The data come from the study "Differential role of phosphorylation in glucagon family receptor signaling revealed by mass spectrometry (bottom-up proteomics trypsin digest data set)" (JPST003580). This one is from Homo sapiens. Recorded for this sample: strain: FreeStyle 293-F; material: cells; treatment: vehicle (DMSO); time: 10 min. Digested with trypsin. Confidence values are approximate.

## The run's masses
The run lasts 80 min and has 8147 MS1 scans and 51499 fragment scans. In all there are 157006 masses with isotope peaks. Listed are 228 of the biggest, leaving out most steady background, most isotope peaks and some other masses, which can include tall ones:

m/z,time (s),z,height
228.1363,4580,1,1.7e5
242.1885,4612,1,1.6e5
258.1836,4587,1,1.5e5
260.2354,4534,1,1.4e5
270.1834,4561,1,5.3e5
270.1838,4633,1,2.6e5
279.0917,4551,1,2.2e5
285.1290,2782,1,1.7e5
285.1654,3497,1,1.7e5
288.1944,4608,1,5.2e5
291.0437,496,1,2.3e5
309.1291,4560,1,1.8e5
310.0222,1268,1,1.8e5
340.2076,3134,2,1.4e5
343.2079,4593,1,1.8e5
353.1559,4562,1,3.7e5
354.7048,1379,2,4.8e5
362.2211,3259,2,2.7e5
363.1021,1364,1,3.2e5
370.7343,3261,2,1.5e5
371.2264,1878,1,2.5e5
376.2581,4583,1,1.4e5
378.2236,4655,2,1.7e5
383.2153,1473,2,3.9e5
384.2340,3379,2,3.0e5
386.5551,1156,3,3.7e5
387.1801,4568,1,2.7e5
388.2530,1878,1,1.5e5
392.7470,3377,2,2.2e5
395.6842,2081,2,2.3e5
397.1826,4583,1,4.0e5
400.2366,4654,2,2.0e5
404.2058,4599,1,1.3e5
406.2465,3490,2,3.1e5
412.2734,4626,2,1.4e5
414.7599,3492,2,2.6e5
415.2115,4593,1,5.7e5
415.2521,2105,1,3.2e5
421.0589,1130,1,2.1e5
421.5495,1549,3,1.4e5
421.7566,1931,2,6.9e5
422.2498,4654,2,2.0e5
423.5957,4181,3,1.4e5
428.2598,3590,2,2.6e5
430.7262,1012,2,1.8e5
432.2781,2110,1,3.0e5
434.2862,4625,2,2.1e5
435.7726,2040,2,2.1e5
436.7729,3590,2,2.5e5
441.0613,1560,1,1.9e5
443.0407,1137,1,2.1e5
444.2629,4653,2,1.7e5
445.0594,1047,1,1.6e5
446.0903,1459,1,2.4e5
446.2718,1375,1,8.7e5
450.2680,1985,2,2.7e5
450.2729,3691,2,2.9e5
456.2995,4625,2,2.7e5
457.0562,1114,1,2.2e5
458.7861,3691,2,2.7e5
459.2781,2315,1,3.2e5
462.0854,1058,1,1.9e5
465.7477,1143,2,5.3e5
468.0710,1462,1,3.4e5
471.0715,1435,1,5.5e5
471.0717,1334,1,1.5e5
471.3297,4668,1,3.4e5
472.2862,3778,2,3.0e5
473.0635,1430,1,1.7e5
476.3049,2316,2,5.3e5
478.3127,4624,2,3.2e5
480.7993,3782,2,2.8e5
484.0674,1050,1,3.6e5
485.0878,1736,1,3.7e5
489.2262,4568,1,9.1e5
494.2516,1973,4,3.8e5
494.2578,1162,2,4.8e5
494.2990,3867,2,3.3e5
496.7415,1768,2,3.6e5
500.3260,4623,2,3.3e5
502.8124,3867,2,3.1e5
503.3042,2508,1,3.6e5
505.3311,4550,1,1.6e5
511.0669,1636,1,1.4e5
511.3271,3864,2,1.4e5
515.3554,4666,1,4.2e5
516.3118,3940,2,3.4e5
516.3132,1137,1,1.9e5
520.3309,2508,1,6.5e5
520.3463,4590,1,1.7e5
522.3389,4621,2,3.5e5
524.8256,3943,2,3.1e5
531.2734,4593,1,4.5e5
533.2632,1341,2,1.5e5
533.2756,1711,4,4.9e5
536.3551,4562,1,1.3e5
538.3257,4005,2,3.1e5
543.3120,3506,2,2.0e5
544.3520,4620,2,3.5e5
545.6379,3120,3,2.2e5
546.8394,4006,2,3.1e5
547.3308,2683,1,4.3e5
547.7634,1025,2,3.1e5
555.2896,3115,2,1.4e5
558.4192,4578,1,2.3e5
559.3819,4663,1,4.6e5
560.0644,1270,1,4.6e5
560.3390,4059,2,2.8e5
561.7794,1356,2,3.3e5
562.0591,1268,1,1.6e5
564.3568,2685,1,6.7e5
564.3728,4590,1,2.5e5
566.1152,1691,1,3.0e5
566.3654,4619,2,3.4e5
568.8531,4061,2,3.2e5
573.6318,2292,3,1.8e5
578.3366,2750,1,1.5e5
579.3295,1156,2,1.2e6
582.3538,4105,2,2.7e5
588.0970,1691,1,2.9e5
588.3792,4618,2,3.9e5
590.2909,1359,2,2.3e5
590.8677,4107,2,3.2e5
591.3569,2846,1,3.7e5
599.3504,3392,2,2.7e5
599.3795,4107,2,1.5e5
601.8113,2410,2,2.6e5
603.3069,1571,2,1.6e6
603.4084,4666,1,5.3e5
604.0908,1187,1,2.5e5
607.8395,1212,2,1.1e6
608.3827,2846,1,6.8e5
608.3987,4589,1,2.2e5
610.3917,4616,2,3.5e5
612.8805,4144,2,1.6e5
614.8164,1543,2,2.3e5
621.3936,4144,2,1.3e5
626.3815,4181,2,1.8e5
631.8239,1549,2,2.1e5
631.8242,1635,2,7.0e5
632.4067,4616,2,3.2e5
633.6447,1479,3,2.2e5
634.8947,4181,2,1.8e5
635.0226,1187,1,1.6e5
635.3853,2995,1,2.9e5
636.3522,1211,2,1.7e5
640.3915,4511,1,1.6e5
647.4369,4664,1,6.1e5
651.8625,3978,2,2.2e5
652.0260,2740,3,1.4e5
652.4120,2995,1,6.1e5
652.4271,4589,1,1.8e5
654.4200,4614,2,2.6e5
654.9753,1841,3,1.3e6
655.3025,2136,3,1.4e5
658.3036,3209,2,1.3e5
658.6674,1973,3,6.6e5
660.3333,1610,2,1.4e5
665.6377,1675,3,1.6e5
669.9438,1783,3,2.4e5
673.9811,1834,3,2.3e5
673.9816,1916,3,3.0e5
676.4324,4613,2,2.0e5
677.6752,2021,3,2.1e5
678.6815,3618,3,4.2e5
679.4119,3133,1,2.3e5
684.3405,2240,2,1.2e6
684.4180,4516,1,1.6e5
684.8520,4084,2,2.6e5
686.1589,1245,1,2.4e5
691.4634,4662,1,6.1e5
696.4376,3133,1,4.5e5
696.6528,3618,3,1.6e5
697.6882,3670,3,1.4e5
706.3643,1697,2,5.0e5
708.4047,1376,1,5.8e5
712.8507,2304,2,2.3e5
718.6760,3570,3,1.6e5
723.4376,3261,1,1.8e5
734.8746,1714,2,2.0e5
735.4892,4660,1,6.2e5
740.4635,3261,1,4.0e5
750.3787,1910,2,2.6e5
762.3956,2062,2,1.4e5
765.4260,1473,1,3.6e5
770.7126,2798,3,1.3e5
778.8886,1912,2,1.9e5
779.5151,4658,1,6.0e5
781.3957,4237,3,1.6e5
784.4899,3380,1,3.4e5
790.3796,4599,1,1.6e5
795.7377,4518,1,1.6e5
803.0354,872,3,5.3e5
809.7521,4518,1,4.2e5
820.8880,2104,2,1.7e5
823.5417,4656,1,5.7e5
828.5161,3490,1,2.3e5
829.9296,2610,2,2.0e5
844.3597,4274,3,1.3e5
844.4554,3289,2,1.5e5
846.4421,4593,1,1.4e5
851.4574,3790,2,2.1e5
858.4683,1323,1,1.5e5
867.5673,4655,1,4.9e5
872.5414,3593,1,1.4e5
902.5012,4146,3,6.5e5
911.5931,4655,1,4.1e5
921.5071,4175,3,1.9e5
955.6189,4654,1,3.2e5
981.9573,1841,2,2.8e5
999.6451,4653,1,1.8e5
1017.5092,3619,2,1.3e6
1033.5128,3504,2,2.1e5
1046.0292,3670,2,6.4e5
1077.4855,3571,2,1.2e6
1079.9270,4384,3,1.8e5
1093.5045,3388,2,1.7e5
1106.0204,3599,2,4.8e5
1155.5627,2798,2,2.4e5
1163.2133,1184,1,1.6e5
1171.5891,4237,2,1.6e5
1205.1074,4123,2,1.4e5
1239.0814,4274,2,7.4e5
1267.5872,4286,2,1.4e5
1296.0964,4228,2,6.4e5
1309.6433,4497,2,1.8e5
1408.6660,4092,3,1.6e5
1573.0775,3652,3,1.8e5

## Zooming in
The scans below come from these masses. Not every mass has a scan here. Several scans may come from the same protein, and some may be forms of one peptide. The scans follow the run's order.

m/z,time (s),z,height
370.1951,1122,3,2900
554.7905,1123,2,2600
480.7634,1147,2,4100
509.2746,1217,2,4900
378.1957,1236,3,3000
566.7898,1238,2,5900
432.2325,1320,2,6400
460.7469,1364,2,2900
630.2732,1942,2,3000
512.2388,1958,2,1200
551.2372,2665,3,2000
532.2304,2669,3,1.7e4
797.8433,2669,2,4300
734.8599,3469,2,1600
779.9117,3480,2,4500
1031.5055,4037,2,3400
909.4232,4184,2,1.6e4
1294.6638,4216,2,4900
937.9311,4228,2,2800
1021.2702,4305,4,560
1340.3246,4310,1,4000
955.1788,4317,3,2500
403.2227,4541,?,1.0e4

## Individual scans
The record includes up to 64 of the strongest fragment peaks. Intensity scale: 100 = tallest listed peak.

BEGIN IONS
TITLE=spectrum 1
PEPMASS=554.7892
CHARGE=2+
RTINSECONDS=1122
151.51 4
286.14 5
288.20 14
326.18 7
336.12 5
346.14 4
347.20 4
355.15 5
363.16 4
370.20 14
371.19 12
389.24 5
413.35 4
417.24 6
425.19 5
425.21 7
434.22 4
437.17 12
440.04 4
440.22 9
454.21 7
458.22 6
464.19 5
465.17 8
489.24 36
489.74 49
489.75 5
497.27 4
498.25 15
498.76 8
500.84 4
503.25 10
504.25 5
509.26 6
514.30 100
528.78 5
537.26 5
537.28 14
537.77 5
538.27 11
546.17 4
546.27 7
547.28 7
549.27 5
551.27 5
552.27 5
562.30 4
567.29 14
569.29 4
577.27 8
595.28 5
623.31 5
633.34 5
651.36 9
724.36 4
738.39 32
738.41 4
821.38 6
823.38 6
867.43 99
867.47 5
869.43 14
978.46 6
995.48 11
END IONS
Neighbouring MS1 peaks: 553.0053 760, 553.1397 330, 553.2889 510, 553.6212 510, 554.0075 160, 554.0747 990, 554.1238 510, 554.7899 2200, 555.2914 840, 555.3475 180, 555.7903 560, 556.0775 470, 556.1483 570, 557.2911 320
Hits:
- IQESHPELR	0.99
Protein: Sideroflexin-1 (SFXN1, Q9H9B4)
Identified fragments:
y(2)	288.20
y(5)++	326.18
b(3)	371.19
y(3)	417.24
y(7)-H2O++	425.21
y(7)++	434.22
b(4)-H2O	440.22
b(4)	458.22
y(8)-H2O++	489.24
y(8)-NH3++	489.74
y(4)-NH3	497.27
y(8)++	498.25
y(4)	514.30
parent-NH3++	546.27
a(5)	567.29
b(5)-H2O	577.27
b(5)	595.28
y(5)-H2O	633.34
y(5)	651.36
y(6)	738.39
b(7)	821.38
y(7)	867.43
y(8)-NH3	978.46
y(8)	995.48

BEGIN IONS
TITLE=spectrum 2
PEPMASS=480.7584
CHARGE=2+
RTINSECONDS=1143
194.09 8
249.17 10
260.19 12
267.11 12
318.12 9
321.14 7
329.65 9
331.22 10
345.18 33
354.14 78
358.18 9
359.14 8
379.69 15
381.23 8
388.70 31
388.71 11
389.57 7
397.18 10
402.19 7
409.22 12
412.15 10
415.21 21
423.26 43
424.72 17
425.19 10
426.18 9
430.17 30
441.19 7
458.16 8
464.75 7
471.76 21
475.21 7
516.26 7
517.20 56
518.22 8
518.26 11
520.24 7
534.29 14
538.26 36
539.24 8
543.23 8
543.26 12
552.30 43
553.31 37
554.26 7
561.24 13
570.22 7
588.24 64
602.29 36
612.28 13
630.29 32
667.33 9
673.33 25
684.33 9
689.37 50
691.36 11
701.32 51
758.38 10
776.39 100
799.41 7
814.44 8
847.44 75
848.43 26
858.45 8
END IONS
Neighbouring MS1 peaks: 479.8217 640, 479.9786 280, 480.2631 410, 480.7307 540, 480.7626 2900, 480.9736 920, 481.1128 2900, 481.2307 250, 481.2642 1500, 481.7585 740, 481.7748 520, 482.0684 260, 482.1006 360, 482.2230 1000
Hits:
- LASHEYLK	0.99
Protein: Lactadherin (MFGE8, Q08431)
Identified fragments:
y(2)	260.19
int(HE)	267.11
y(5)++	345.18
int(SHE)	354.14
y(6)-H2O++	379.69
y(6)++	388.70
b(4)	409.22
y(7)-H2O++	415.21
y(3)	423.26
int(HEY)	430.17
parent-H2O++	471.76
int(SHEY)	517.20
b(5)-H2O	520.24
y(4)-H2O	534.29
b(5)	538.26
int(HEYL)	543.26
y(4)	552.30
a(6)	673.33
y(5)	689.37
b(6)	701.32
y(6)-H2O	758.38
y(6)	776.39
y(7)	847.44

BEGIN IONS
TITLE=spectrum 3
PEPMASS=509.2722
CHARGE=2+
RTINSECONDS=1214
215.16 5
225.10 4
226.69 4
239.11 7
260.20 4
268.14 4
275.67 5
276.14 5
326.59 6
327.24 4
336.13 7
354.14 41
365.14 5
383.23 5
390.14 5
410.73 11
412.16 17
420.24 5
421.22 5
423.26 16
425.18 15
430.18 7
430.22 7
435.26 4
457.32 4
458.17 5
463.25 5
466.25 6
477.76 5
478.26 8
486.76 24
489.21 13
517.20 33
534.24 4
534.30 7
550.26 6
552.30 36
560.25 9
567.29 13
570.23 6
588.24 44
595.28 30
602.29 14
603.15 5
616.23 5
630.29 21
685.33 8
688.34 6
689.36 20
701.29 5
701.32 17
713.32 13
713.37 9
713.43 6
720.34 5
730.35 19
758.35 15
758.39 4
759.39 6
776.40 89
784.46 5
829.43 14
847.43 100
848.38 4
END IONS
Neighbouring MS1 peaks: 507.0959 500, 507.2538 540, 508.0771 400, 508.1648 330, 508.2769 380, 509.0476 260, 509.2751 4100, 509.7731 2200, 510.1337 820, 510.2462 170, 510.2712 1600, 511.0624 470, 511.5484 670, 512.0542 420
Relative to scan 2, the neutral mass is about 57.03 Da heavier. Shared peaks include that scan's y(2), y(3), y(4), y(5), y(6) and y(7). Shifted by that mass: that scan's b(4) to 466.25, b(5) to 595.28, b(6) to 758.35.
Hits:
- [+57.0215]-LASHEYLK	0.85
Protein: Lactadherin (MFGE8, Q08431)
Identified fragments:
int(SH)	225.10
y(2)	260.20
y(4)-NH3++	268.14
int(SHE-H2O)	336.13
int(SHE)	354.14
y(3)	423.26
b(4)	466.25
int(SHEY)	517.20
y(4)-H2O	534.30
y(4)	552.30
a(5)	567.29
b(5)	595.28
y(5)	689.36
a(6)	730.35
b(6)	758.35
y(6)-H2O	758.39
y(6)	776.40
y(7)-H2O	829.43
y(7)	847.43

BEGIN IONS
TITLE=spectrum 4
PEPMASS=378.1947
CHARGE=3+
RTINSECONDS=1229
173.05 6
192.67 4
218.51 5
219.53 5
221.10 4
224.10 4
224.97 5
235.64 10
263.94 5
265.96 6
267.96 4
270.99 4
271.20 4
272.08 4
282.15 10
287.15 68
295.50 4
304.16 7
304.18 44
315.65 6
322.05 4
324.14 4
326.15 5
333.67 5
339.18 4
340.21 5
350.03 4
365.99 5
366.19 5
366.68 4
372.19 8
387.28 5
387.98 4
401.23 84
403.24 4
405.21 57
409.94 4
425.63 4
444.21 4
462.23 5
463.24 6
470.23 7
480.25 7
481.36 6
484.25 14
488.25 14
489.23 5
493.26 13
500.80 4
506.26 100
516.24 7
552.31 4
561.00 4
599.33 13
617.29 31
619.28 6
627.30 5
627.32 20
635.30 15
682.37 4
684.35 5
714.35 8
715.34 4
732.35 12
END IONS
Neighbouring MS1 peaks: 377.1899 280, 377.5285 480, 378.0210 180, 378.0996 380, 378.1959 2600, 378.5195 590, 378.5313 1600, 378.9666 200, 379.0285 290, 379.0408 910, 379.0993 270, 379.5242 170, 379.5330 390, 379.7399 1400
Hits:
- FRPPETTER	0.99
Protein: Importin-9 (IPO9, Q96P70)
Identified fragments:
b(2)-NH3	287.15
y(2)	304.16
b(2)	304.18
y(6)++	366.68
parent-H2O+++	372.19
b(3)	401.23
y(3)	405.21
int(RPPE)	480.25
y(8)-H2O++	484.25
y(4)-H2O	488.25
y(4)-NH3	489.23
y(8)++	493.26
y(4)	506.26
y(5)-H2O	617.29
b(5)	627.32
y(5)	635.30
y(6)-H2O	714.35
y(6)	732.35

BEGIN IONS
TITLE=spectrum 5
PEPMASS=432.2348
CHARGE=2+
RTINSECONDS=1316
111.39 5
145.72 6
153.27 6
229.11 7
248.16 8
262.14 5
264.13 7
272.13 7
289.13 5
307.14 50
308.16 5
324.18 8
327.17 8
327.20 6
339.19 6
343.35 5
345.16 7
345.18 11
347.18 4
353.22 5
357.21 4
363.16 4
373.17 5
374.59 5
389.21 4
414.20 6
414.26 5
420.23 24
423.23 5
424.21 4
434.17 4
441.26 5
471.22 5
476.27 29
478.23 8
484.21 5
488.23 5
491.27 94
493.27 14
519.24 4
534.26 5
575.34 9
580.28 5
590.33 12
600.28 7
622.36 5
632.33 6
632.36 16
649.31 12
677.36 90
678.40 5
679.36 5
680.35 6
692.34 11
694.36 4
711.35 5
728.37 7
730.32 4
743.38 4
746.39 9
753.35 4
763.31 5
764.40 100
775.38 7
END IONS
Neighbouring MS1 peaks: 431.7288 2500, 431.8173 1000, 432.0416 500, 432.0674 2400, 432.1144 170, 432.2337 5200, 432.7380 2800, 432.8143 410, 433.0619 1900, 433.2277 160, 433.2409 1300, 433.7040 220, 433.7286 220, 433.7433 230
Hits:
- VSSVALC[+57.0215]K	0.99
Protein: Importin-9 (IPO9, Q96P70)
Identified fragments:
y(2)-H2O	289.13
y(2)	307.14
y(6)++	339.19
int(ALC[+57.0215])	345.16
int(SSVA)	345.18
y(3)	420.23
parent-H2O++	423.23
y(4)	491.27
y(5)	590.33
y(6)	677.36
y(7)-H2O	746.39
y(7)	764.40

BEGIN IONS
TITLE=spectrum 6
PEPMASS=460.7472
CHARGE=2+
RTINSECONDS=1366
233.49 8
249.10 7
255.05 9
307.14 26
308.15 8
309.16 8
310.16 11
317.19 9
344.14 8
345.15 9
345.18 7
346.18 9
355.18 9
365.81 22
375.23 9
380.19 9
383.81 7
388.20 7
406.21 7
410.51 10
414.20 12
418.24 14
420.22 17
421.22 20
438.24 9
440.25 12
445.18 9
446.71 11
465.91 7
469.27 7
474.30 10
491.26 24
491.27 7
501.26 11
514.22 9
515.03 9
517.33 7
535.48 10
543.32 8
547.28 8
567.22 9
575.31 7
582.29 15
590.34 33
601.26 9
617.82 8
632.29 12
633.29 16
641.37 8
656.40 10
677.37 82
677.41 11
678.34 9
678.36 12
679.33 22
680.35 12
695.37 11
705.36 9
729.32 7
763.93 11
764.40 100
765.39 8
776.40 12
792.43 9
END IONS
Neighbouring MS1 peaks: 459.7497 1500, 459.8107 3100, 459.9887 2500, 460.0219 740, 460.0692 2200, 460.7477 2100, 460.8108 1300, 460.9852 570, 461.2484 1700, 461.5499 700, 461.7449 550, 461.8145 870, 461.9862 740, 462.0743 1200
Relative to scan 5, this peptide measures about 57.02 Da heavier. Shared peaks include scan 5's y(2), y(3), y(4), y(5), y(6) and y(7).
Hits:
- [+57.0215]-VSSVALC[+57.0215]K	0.85
Protein: Importin-9 (IPO9, Q96P70)
Identified fragments:
y(2)	307.14
y(3)	420.22
y(4)	491.26
b(5)	501.26
y(5)	590.34
y(6)	677.37
y(7)	764.40

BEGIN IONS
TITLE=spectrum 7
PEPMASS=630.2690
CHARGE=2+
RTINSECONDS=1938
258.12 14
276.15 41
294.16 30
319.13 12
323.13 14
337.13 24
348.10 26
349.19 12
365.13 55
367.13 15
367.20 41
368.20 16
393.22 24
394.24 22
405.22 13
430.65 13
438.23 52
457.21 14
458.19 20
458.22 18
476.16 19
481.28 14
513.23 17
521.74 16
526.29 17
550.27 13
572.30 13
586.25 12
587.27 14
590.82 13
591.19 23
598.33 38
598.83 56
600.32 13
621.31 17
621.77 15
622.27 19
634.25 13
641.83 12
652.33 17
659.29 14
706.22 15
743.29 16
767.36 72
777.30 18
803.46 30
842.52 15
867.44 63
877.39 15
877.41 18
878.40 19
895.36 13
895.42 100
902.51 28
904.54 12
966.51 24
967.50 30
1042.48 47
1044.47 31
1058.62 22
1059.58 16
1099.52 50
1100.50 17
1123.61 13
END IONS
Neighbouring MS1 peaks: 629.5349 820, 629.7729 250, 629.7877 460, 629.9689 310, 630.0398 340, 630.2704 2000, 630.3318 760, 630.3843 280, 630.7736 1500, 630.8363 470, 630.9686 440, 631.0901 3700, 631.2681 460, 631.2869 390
Hits:
- C[+57.0215]GFQDDVAYGK	0.99
Protein: Unconventional myosin-Id (MYO1D, O94832)
Identified fragments:
a(3)	337.13
b(3)	365.13
y(3)	367.20
y(4)	438.23
b(4)-NH3	476.16
y(9)-NH3++	513.23
y(9)++	521.74
y(10)++	550.27
b(5)-NH3	591.19
y(6)	652.33
b(6)-NH3	706.22
y(7)	767.36
y(8)-H2O	877.41
y(8)-NH3	878.40
y(8)	895.42
y(9)	1042.48
y(10)	1099.52

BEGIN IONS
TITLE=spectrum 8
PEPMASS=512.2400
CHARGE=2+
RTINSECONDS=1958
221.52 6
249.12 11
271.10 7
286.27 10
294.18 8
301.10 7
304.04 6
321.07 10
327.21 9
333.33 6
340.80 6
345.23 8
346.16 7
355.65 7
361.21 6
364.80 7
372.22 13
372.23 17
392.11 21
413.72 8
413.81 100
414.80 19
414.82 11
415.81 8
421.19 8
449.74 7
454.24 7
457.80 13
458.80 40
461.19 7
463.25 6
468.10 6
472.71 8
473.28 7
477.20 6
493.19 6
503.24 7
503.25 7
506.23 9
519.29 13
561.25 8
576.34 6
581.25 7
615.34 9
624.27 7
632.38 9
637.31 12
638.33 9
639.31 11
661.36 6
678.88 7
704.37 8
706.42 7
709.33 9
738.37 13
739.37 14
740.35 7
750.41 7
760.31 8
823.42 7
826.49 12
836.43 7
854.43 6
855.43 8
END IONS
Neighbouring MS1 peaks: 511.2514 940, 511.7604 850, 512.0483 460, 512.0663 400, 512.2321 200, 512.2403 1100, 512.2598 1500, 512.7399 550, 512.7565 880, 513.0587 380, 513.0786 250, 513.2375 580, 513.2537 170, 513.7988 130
Hits:
- C[+57.0215]C[+57.0215]ALFPQK	0.60
Protein: Sideroflexin-1 (SFXN1, Q9H9B4) (or a close relative), if the peptide is right
Identified fragments:
b(2)	321.07
y(3)	372.23
b(3)	392.11
parent-H2O++	503.24
y(4)	519.29
y(5)-NH3	615.34
y(5)	632.38

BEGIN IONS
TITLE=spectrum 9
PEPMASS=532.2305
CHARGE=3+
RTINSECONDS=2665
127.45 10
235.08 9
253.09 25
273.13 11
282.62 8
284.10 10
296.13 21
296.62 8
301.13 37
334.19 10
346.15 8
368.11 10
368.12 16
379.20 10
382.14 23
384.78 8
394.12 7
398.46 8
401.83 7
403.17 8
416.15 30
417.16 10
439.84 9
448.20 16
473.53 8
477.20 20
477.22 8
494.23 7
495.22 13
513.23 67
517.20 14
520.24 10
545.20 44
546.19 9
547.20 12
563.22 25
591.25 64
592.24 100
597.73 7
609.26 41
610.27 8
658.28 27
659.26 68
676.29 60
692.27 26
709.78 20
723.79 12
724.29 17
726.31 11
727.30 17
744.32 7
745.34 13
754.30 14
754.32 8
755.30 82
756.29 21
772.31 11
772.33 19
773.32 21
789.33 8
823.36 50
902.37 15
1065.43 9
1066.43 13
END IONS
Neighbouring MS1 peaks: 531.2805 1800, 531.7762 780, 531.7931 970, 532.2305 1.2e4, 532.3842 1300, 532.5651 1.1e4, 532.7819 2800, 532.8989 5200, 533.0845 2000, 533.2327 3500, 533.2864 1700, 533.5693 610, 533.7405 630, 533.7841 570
Hits:
- QLHDDYFYHDEL	0.99
Protein: Reticulocalbin-2 (RCN2, Q14257)
Identified fragments:
int(YH-CO)	273.13
b(5)-H2O++	296.13
b(5)-NH3++	296.62
int(YH)	301.13
int(HDD)	368.12
b(3)	379.20
int(HDE)	382.14
int(DDY)	394.12
int(FYH)	448.20
b(4)-NH3	477.20
b(4)	494.23
y(4)-H2O	495.22
y(4)	513.23
int(YHDE)	545.20
int(FYHD)	563.22
b(5)-H2O	591.25
b(5)-NH3	592.24
b(5)	609.26
b(9)++	610.27
y(5)-H2O	658.28
b(10)-NH3++	659.26
y(5)	676.29
b(11)-NH3++	723.79
b(11)-NH3++ isotope	724.29
a(6)	744.32
b(6)-H2O	754.32
b(6)-NH3	755.30
b(6)	772.33
y(6)	823.36
b(7)-NH3	902.37
b(8)-NH3	1065.43

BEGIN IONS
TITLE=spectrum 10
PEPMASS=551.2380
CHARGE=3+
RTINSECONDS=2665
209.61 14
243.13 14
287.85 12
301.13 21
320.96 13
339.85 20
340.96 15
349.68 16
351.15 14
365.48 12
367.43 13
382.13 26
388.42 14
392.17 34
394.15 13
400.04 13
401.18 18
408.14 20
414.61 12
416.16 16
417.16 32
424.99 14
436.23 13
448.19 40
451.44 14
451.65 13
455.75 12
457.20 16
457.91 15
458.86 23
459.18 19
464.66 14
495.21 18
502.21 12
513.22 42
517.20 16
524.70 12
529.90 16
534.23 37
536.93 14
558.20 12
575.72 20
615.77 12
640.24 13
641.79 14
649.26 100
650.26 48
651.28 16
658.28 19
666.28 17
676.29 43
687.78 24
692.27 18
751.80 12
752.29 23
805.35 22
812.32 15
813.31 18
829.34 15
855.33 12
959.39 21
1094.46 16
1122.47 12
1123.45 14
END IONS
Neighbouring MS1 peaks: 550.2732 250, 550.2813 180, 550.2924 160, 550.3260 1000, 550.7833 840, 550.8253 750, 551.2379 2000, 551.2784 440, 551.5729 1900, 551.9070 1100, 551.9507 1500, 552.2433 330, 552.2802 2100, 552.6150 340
Hits:
- [+57.0215]-QLHDDYFYHDEL	0.25
- QLH[+57.0215]DDYFYHDEL	0.10
Protein: Reticulocalbin-2 (RCN2, Q14257), if the peptide is right
Identified fragments under the best match:
b(3)-H2O++	209.61
y(2)-H2O	243.13
int(HDE)	382.13
int(YHD)	416.16
b(3)	436.23
int(FYH)	448.19
y(4)-H2O	495.21
y(4)	513.22
b(4)-NH3	534.23
y(5)-H2O	658.28
b(5)	666.28
y(5)	676.29
b(11)-H2O++	751.80
b(11)-NH3++	752.29
y(6)-H2O	805.35
b(6)-NH3	812.32
b(6)	829.34
b(7)-NH3	959.39

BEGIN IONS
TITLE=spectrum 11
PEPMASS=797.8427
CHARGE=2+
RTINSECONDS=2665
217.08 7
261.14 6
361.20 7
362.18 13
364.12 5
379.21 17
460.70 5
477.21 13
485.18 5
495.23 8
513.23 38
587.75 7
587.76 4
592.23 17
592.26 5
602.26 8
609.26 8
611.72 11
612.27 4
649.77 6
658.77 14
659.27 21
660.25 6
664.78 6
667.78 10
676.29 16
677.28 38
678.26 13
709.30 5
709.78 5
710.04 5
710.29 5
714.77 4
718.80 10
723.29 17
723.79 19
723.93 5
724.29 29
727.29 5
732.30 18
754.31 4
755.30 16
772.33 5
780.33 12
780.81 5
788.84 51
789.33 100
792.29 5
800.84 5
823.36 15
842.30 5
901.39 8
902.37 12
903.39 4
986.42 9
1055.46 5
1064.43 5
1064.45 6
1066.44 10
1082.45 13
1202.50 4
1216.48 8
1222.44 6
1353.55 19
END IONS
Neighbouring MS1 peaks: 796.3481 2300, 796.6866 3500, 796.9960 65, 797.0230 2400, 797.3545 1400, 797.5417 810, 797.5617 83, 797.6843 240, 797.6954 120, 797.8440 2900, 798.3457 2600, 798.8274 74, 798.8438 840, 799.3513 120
Same neutral mass as scan 9, in a different charge state and at about the same time. The peaks in common include that scan's b(3), b(5), b(6), y(4), y(5) and y(6).
Hits:
- QLHDDYFYHDEL	0.99
Protein: Reticulocalbin-2 (RCN2, Q14257)
Identified fragments:
y(2)	261.14
b(3)-H2O	361.20
b(3)-NH3	362.18
b(3)	379.21
b(4)-NH3	477.21
y(4)	513.23
b(5)-NH3	592.23
b(5)	609.26
b(10)-H2O++	658.77
b(10)-NH3++	659.27
b(10)++	667.78
y(5)	676.29
y(10)++	677.28
b(11)-H2O++	723.29
b(11)-NH3++	723.79
b(11)-NH3++ isotope	724.29
b(11)++	732.30
b(6)-H2O	754.31
b(6)-NH3	755.30
b(6)	772.33
parent-H2O++	788.84
parent-NH3++	789.33
y(6)	823.36
b(7)-H2O	901.39
b(7)-NH3	902.37
y(7)	986.42
b(8)-H2O	1064.45
b(8)	1082.45
b(9)-NH3	1202.50
y(9)	1216.48
y(10)	1353.55

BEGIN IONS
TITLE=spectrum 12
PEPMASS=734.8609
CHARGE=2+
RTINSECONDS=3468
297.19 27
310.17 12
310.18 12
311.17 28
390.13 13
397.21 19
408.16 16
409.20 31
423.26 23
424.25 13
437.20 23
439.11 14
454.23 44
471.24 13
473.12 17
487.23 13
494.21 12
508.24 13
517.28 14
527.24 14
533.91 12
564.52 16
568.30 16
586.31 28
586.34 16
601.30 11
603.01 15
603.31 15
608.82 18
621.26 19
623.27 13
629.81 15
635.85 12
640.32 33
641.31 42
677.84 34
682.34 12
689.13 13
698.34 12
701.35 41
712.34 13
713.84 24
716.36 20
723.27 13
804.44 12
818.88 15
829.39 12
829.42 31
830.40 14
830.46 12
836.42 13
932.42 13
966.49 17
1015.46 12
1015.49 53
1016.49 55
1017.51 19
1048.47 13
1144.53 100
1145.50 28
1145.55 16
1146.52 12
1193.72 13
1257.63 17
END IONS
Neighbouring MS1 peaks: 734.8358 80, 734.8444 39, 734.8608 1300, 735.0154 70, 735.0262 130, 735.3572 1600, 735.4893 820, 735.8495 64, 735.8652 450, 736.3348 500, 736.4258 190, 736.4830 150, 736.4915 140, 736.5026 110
Hits:
- [+57.0215]-GPLEWQDYIYK	0.90
Protein: Gem-associated protein 6 (GEMIN6, Q8WXD5)
Identified fragments:
a(3)	297.19
y(3)	423.26
b(4)	454.23
y(7)++	508.24
b(5)	640.32
y(10)++	677.84
y(5)	701.35
y(6)	829.42
y(7)	1015.49
y(7) isotope	1016.49
y(8)	1144.53
y(9)	1257.63

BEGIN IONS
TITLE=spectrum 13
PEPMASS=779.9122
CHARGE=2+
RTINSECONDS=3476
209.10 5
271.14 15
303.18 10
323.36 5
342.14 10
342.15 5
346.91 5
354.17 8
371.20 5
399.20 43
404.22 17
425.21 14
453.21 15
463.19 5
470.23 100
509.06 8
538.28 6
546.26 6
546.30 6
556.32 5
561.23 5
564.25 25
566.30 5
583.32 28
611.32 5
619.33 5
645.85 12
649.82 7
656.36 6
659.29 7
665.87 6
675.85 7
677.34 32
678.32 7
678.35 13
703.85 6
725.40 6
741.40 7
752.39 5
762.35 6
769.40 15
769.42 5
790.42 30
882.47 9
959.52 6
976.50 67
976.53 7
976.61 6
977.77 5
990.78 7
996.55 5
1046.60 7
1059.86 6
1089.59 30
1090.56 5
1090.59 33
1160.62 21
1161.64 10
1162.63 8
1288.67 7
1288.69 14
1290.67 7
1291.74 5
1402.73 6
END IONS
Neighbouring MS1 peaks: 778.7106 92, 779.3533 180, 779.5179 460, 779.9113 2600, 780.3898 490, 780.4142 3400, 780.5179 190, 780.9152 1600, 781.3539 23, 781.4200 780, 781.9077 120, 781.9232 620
Hits:
- [+57.0215]-VNQAIWLLC[+57.0215]TGAR	0.90
Protein: Small ribosomal subunit protein uS7 (RPS5, P46782)
Identified fragments:
b(2)	271.14
y(3)	303.18
a(3)	371.20
b(3)	399.20
y(4)	404.22
b(4)-NH3	453.21
b(4)	470.23
y(5)	564.25
b(5)-NH3	566.30
b(5)	583.32
y(6)	677.34
a(6)	741.40
b(6)	769.40
y(7)	790.42
b(7)	882.47
y(8)	976.50
y(9)	1089.59
y(9) isotope	1090.59
y(10)	1160.62
y(11)	1288.69
y(12)	1402.73

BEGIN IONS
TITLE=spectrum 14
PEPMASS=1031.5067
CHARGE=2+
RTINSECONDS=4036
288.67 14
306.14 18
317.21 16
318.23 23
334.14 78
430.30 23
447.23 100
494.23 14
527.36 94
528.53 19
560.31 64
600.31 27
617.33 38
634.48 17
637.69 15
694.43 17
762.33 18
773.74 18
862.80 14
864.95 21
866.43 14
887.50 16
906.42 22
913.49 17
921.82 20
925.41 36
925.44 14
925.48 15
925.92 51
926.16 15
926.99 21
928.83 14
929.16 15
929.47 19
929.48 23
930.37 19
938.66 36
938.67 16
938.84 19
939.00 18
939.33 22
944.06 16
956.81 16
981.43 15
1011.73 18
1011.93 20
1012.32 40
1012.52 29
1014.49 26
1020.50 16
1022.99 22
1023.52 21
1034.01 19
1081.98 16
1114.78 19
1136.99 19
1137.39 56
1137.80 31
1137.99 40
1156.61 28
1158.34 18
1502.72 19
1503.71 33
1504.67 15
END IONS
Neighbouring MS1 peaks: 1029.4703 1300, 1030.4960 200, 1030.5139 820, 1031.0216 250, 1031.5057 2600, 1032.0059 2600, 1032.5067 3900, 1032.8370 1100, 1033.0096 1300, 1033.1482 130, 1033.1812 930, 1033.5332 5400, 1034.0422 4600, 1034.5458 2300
Hits:
- [+57.0215]-FELLGC[+57.0215]ELNGC[+57.0215]ANPLGLK	0.40
Protein: Lactadherin (MFGE8, Q08431), if the peptide is right
Identified fragments:
a(2)	306.14
b(2)	334.14
y(4)	430.30
b(3)	447.23
y(5)	527.36
b(4)	560.31
b(5)	617.33
y(16)++	864.95
b(7)	906.42
y(17)++	929.47
y(9)	929.48
parent-NH3++	1022.99
y(11)	1156.61
y(14)	1502.72

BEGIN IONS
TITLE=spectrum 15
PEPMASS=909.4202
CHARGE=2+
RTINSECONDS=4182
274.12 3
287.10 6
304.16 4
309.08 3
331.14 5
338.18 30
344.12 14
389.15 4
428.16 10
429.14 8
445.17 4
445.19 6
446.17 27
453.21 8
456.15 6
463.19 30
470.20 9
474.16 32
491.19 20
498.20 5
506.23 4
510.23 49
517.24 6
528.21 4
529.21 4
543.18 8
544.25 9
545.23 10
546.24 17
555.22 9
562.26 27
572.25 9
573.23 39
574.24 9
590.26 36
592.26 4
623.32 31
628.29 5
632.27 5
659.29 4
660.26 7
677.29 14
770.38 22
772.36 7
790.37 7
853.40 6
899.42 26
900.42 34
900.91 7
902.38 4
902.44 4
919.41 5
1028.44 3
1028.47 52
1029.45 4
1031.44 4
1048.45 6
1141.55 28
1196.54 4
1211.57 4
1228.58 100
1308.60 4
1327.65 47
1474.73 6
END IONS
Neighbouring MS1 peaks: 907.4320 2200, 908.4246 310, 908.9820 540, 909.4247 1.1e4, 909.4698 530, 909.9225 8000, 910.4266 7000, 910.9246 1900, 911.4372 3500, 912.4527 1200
Hits:
- NGDGFVSLEEFLGDYR	0.99
Protein: Reticulocalbin-2 (RCN2, Q14257)
Identified fragments:
b(3)	287.10
int(GFV)	304.16
y(2)	338.18
b(4)	344.12
y(3)	453.21
a(5)	463.19
b(5)-NH3	474.16
b(5)	491.19
y(8)-NH3++	506.23
y(4)	510.23
a(6)	562.26
b(6)-H2O	572.25
b(6)-NH3	573.23
b(6)	590.26
y(5)	623.32
b(7)-H2O	659.29
b(7)-NH3	660.26
b(7)	677.29
y(6)	770.38
b(8)-H2O	772.36
b(8)	790.37
y(7)	899.42
parent-H2O++	900.42
parent-NH3++	900.91
b(9)-NH3	902.38
b(9)	919.41
y(8)	1028.47
b(10)-NH3	1031.44
b(10)	1048.45
y(9)	1141.55
y(10)-NH3	1211.57
y(10)	1228.58
b(12)	1308.60
y(11)	1327.65
y(12)	1474.73

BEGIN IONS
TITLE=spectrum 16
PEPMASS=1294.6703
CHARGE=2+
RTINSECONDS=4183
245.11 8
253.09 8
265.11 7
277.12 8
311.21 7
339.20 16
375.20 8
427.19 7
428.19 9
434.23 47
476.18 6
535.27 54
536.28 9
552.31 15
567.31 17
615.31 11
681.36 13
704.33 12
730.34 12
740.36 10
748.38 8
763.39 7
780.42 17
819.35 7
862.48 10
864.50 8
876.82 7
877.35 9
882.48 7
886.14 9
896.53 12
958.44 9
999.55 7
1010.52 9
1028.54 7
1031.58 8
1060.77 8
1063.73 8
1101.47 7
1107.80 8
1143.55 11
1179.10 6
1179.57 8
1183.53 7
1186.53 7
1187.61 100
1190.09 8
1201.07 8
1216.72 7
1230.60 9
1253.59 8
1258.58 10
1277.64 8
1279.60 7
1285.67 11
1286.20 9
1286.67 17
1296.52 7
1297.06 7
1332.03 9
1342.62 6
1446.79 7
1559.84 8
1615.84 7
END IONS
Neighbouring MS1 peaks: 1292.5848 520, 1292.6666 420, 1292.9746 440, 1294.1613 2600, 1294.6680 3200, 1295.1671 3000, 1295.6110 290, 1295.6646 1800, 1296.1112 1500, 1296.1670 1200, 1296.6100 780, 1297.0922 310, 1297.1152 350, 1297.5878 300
Hits:
- [+57.0215]-GVPQIEVTFDIDANGILSVTATDR	0.40
Protein: Heat shock 70 kDa protein 6 (HSPA6, P17066), if the peptide is right
Identified fragments:
b(5)	552.31
b(6)	681.36
b(7)-NH3	763.39
b(7)	780.42
b(9)-H2O	1010.52
b(9)	1028.54
y(22)-H2O++	1179.10
parent-H2O++	1285.67

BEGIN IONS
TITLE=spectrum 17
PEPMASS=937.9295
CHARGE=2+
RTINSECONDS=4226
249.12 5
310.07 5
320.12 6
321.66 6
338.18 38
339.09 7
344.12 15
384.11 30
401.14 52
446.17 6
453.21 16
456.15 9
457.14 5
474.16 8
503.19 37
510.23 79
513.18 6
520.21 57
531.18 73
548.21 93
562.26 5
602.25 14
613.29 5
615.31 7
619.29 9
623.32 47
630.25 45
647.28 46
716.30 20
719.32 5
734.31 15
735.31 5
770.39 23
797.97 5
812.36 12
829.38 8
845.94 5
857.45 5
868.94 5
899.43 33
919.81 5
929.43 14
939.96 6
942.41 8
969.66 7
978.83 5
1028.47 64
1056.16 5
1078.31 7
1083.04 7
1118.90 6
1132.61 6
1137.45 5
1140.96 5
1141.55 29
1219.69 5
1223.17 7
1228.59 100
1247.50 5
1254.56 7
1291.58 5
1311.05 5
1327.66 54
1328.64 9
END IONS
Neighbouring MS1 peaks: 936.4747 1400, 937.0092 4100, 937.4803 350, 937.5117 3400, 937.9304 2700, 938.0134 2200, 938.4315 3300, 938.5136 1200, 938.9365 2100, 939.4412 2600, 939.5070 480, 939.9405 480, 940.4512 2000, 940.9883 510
Hits:
- [+57.0215]-NGDGFVSLEEFLGDYR	0.45
- NGD[+57.0215]GFVSLEEFLGDYR	0.15
Protein: Reticulocalbin-2 (RCN2, Q14257), if the peptide is right
Identified fragments under the best match:
int(DGF)	320.12
y(2)	338.18
b(3)	344.12
b(4)-NH3	384.11
b(4)	401.14
y(3)	453.21
y(4)	510.23
a(5)	520.21
b(5)-NH3	531.18
b(5)	548.21
y(5)	623.32
b(6)-NH3	630.25
b(6)	647.28
b(7)-H2O	716.30
b(7)	734.31
y(6)	770.39
b(8)-H2O	829.38
y(7)	899.43
y(8)	1028.47
y(9)	1141.55
y(10)	1228.59
y(11)	1327.66

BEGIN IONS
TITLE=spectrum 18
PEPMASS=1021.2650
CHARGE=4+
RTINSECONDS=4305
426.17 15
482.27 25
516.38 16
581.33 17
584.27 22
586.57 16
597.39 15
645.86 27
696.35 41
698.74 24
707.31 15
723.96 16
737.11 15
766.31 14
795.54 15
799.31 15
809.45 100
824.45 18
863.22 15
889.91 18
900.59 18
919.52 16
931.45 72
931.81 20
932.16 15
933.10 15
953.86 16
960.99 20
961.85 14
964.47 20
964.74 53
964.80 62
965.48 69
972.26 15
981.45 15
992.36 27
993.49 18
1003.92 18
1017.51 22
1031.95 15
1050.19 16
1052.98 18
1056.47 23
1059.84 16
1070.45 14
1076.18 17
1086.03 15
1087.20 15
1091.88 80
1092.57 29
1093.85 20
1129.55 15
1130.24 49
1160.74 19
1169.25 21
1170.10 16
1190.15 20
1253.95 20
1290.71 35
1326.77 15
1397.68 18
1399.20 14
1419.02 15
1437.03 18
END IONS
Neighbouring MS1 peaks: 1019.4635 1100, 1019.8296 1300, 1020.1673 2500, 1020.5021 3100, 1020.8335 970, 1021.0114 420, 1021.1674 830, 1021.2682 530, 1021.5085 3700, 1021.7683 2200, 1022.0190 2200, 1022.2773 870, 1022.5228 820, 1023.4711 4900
Hits:
- LDPQELLPWVVPNNQGIAQEEALHLIDEMDLNGDKK	0.25
Protein: Reticulocalbin-2 (RCN2, Q14257), if the peptide is right
Identified fragments:
int(PWVV)	482.27
b(6)	696.35
b(7)	809.45
y(25)+++	931.45
y(26)+++	964.47
y(26)+++ isotope	964.80
y(29)+++	1091.88
b(9)	1092.57
y(21)++	1170.10
b(11)	1290.71

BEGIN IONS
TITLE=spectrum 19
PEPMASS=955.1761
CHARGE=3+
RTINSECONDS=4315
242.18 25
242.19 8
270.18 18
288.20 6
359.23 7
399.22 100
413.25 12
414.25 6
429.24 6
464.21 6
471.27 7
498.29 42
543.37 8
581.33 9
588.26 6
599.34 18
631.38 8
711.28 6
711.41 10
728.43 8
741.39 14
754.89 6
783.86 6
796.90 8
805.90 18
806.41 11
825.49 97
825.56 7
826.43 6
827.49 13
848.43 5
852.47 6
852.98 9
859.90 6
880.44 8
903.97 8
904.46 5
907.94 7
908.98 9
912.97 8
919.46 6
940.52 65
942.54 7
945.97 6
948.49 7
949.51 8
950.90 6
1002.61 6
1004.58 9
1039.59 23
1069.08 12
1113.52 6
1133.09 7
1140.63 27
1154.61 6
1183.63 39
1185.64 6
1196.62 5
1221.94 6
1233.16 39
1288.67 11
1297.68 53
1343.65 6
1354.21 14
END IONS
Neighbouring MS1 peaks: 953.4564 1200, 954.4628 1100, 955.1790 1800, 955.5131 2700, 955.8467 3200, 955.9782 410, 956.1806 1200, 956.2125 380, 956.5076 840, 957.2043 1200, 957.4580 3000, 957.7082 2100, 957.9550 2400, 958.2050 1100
Hits:
- [+57.0215]-VLEVTEEFGVHLAELTVDPQGALAIR	0.90
Protein: Importin-9 (IPO9, Q96P70)
Identified fragments:
a(2)	242.18
b(2)	270.18
y(2)	288.20
y(3)	359.23
b(3)	399.22
y(8)++	413.25
int(LTVD)	429.24
b(4)	498.29
y(5)	543.37
b(5)-H2O	581.33
b(5)	599.34
y(7)-NH3	711.41
y(7)	728.43
b(13)++	741.39
b(14)-H2O++	796.90
b(14)++	805.90
y(8)	825.49
y(16)++	852.47
y(16)++ isotope	852.98
b(16)-H2O++	903.97
b(16)++	912.97
y(9)	940.52
parent-NH3+++	949.51
y(10)	1039.59
y(21)++	1133.09
y(11)	1140.63
y(22)++	1183.63
b(22)++	1196.62
y(23)++	1233.16
b(24)++	1288.67
y(24)++	1297.68
y(25)++	1354.21

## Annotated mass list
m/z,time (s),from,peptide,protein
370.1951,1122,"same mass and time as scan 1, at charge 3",IQESHPELR,SFXN1
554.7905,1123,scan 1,IQESHPELR,SFXN1
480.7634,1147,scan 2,LASHEYLK,MFGE8
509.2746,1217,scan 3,[+57.0215]-LASHEYLK,MFGE8
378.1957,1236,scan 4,FRPPETTER,IPO9
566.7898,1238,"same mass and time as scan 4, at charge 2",FRPPETTER,IPO9
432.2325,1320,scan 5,VSSVALC[+57.0215]K,IPO9
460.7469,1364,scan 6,[+57.0215]-VSSVALC[+57.0215]K,IPO9
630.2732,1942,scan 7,C[+57.0215]GFQDDVAYGK,MYO1D
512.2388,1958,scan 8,C[+57.0215]C[+57.0215]ALFPQK (uncertain),"SFXN1 (or a close relative), if the peptide is right"
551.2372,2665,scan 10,[+57.0215]-QLHDDYFYHDEL (only a guess),"RCN2, if the peptide is right"
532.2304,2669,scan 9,QLHDDYFYHDEL,RCN2
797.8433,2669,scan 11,QLHDDYFYHDEL,RCN2
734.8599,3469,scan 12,[+57.0215]-GPLEWQDYIYK,GEMIN6
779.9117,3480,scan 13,[+57.0215]-VNQAIWLLC[+57.0215]TGAR,RPS5
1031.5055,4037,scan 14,[+57.0215]-FELLGC[+57.0215]ELNGC[+57.0215]ANPLGLK (only a guess),"MFGE8, if the peptide is right"
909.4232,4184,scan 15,NGDGFVSLEEFLGDYR,RCN2
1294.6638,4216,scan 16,[+57.0215]-GVPQIEVTFDIDANGILSVTATDR (only a guess),"HSPA6, if the peptide is right"
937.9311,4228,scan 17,[+57.0215]-NGDGFVSLEEFLGDYR (only a guess),"RCN2, if the peptide is right"
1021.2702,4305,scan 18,LDPQELLPWVVPNNQGIAQEEALHLIDEMDLNGDKK (only a guess),"RCN2, if the peptide is right"
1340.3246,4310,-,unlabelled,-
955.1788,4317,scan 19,[+57.0215]-VLEVTEEFGVHLAELTVDPQGALAIR,IPO9
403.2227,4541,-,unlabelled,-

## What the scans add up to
- Scans 4, 5, 6 and 19: 3 peptides of Importin-9 (IPO9, Q96P70). These scans cover residues 49-74, 96-104 and 858-865 of its 1041 residues.
- Scans 9, 11 and 15: 2 peptides of Reticulocalbin-2 (RCN2, Q14257). These scans cover residues 201-216 and 306-317 of its 317 residues. Scans 10, 17 and 18 may belong here too.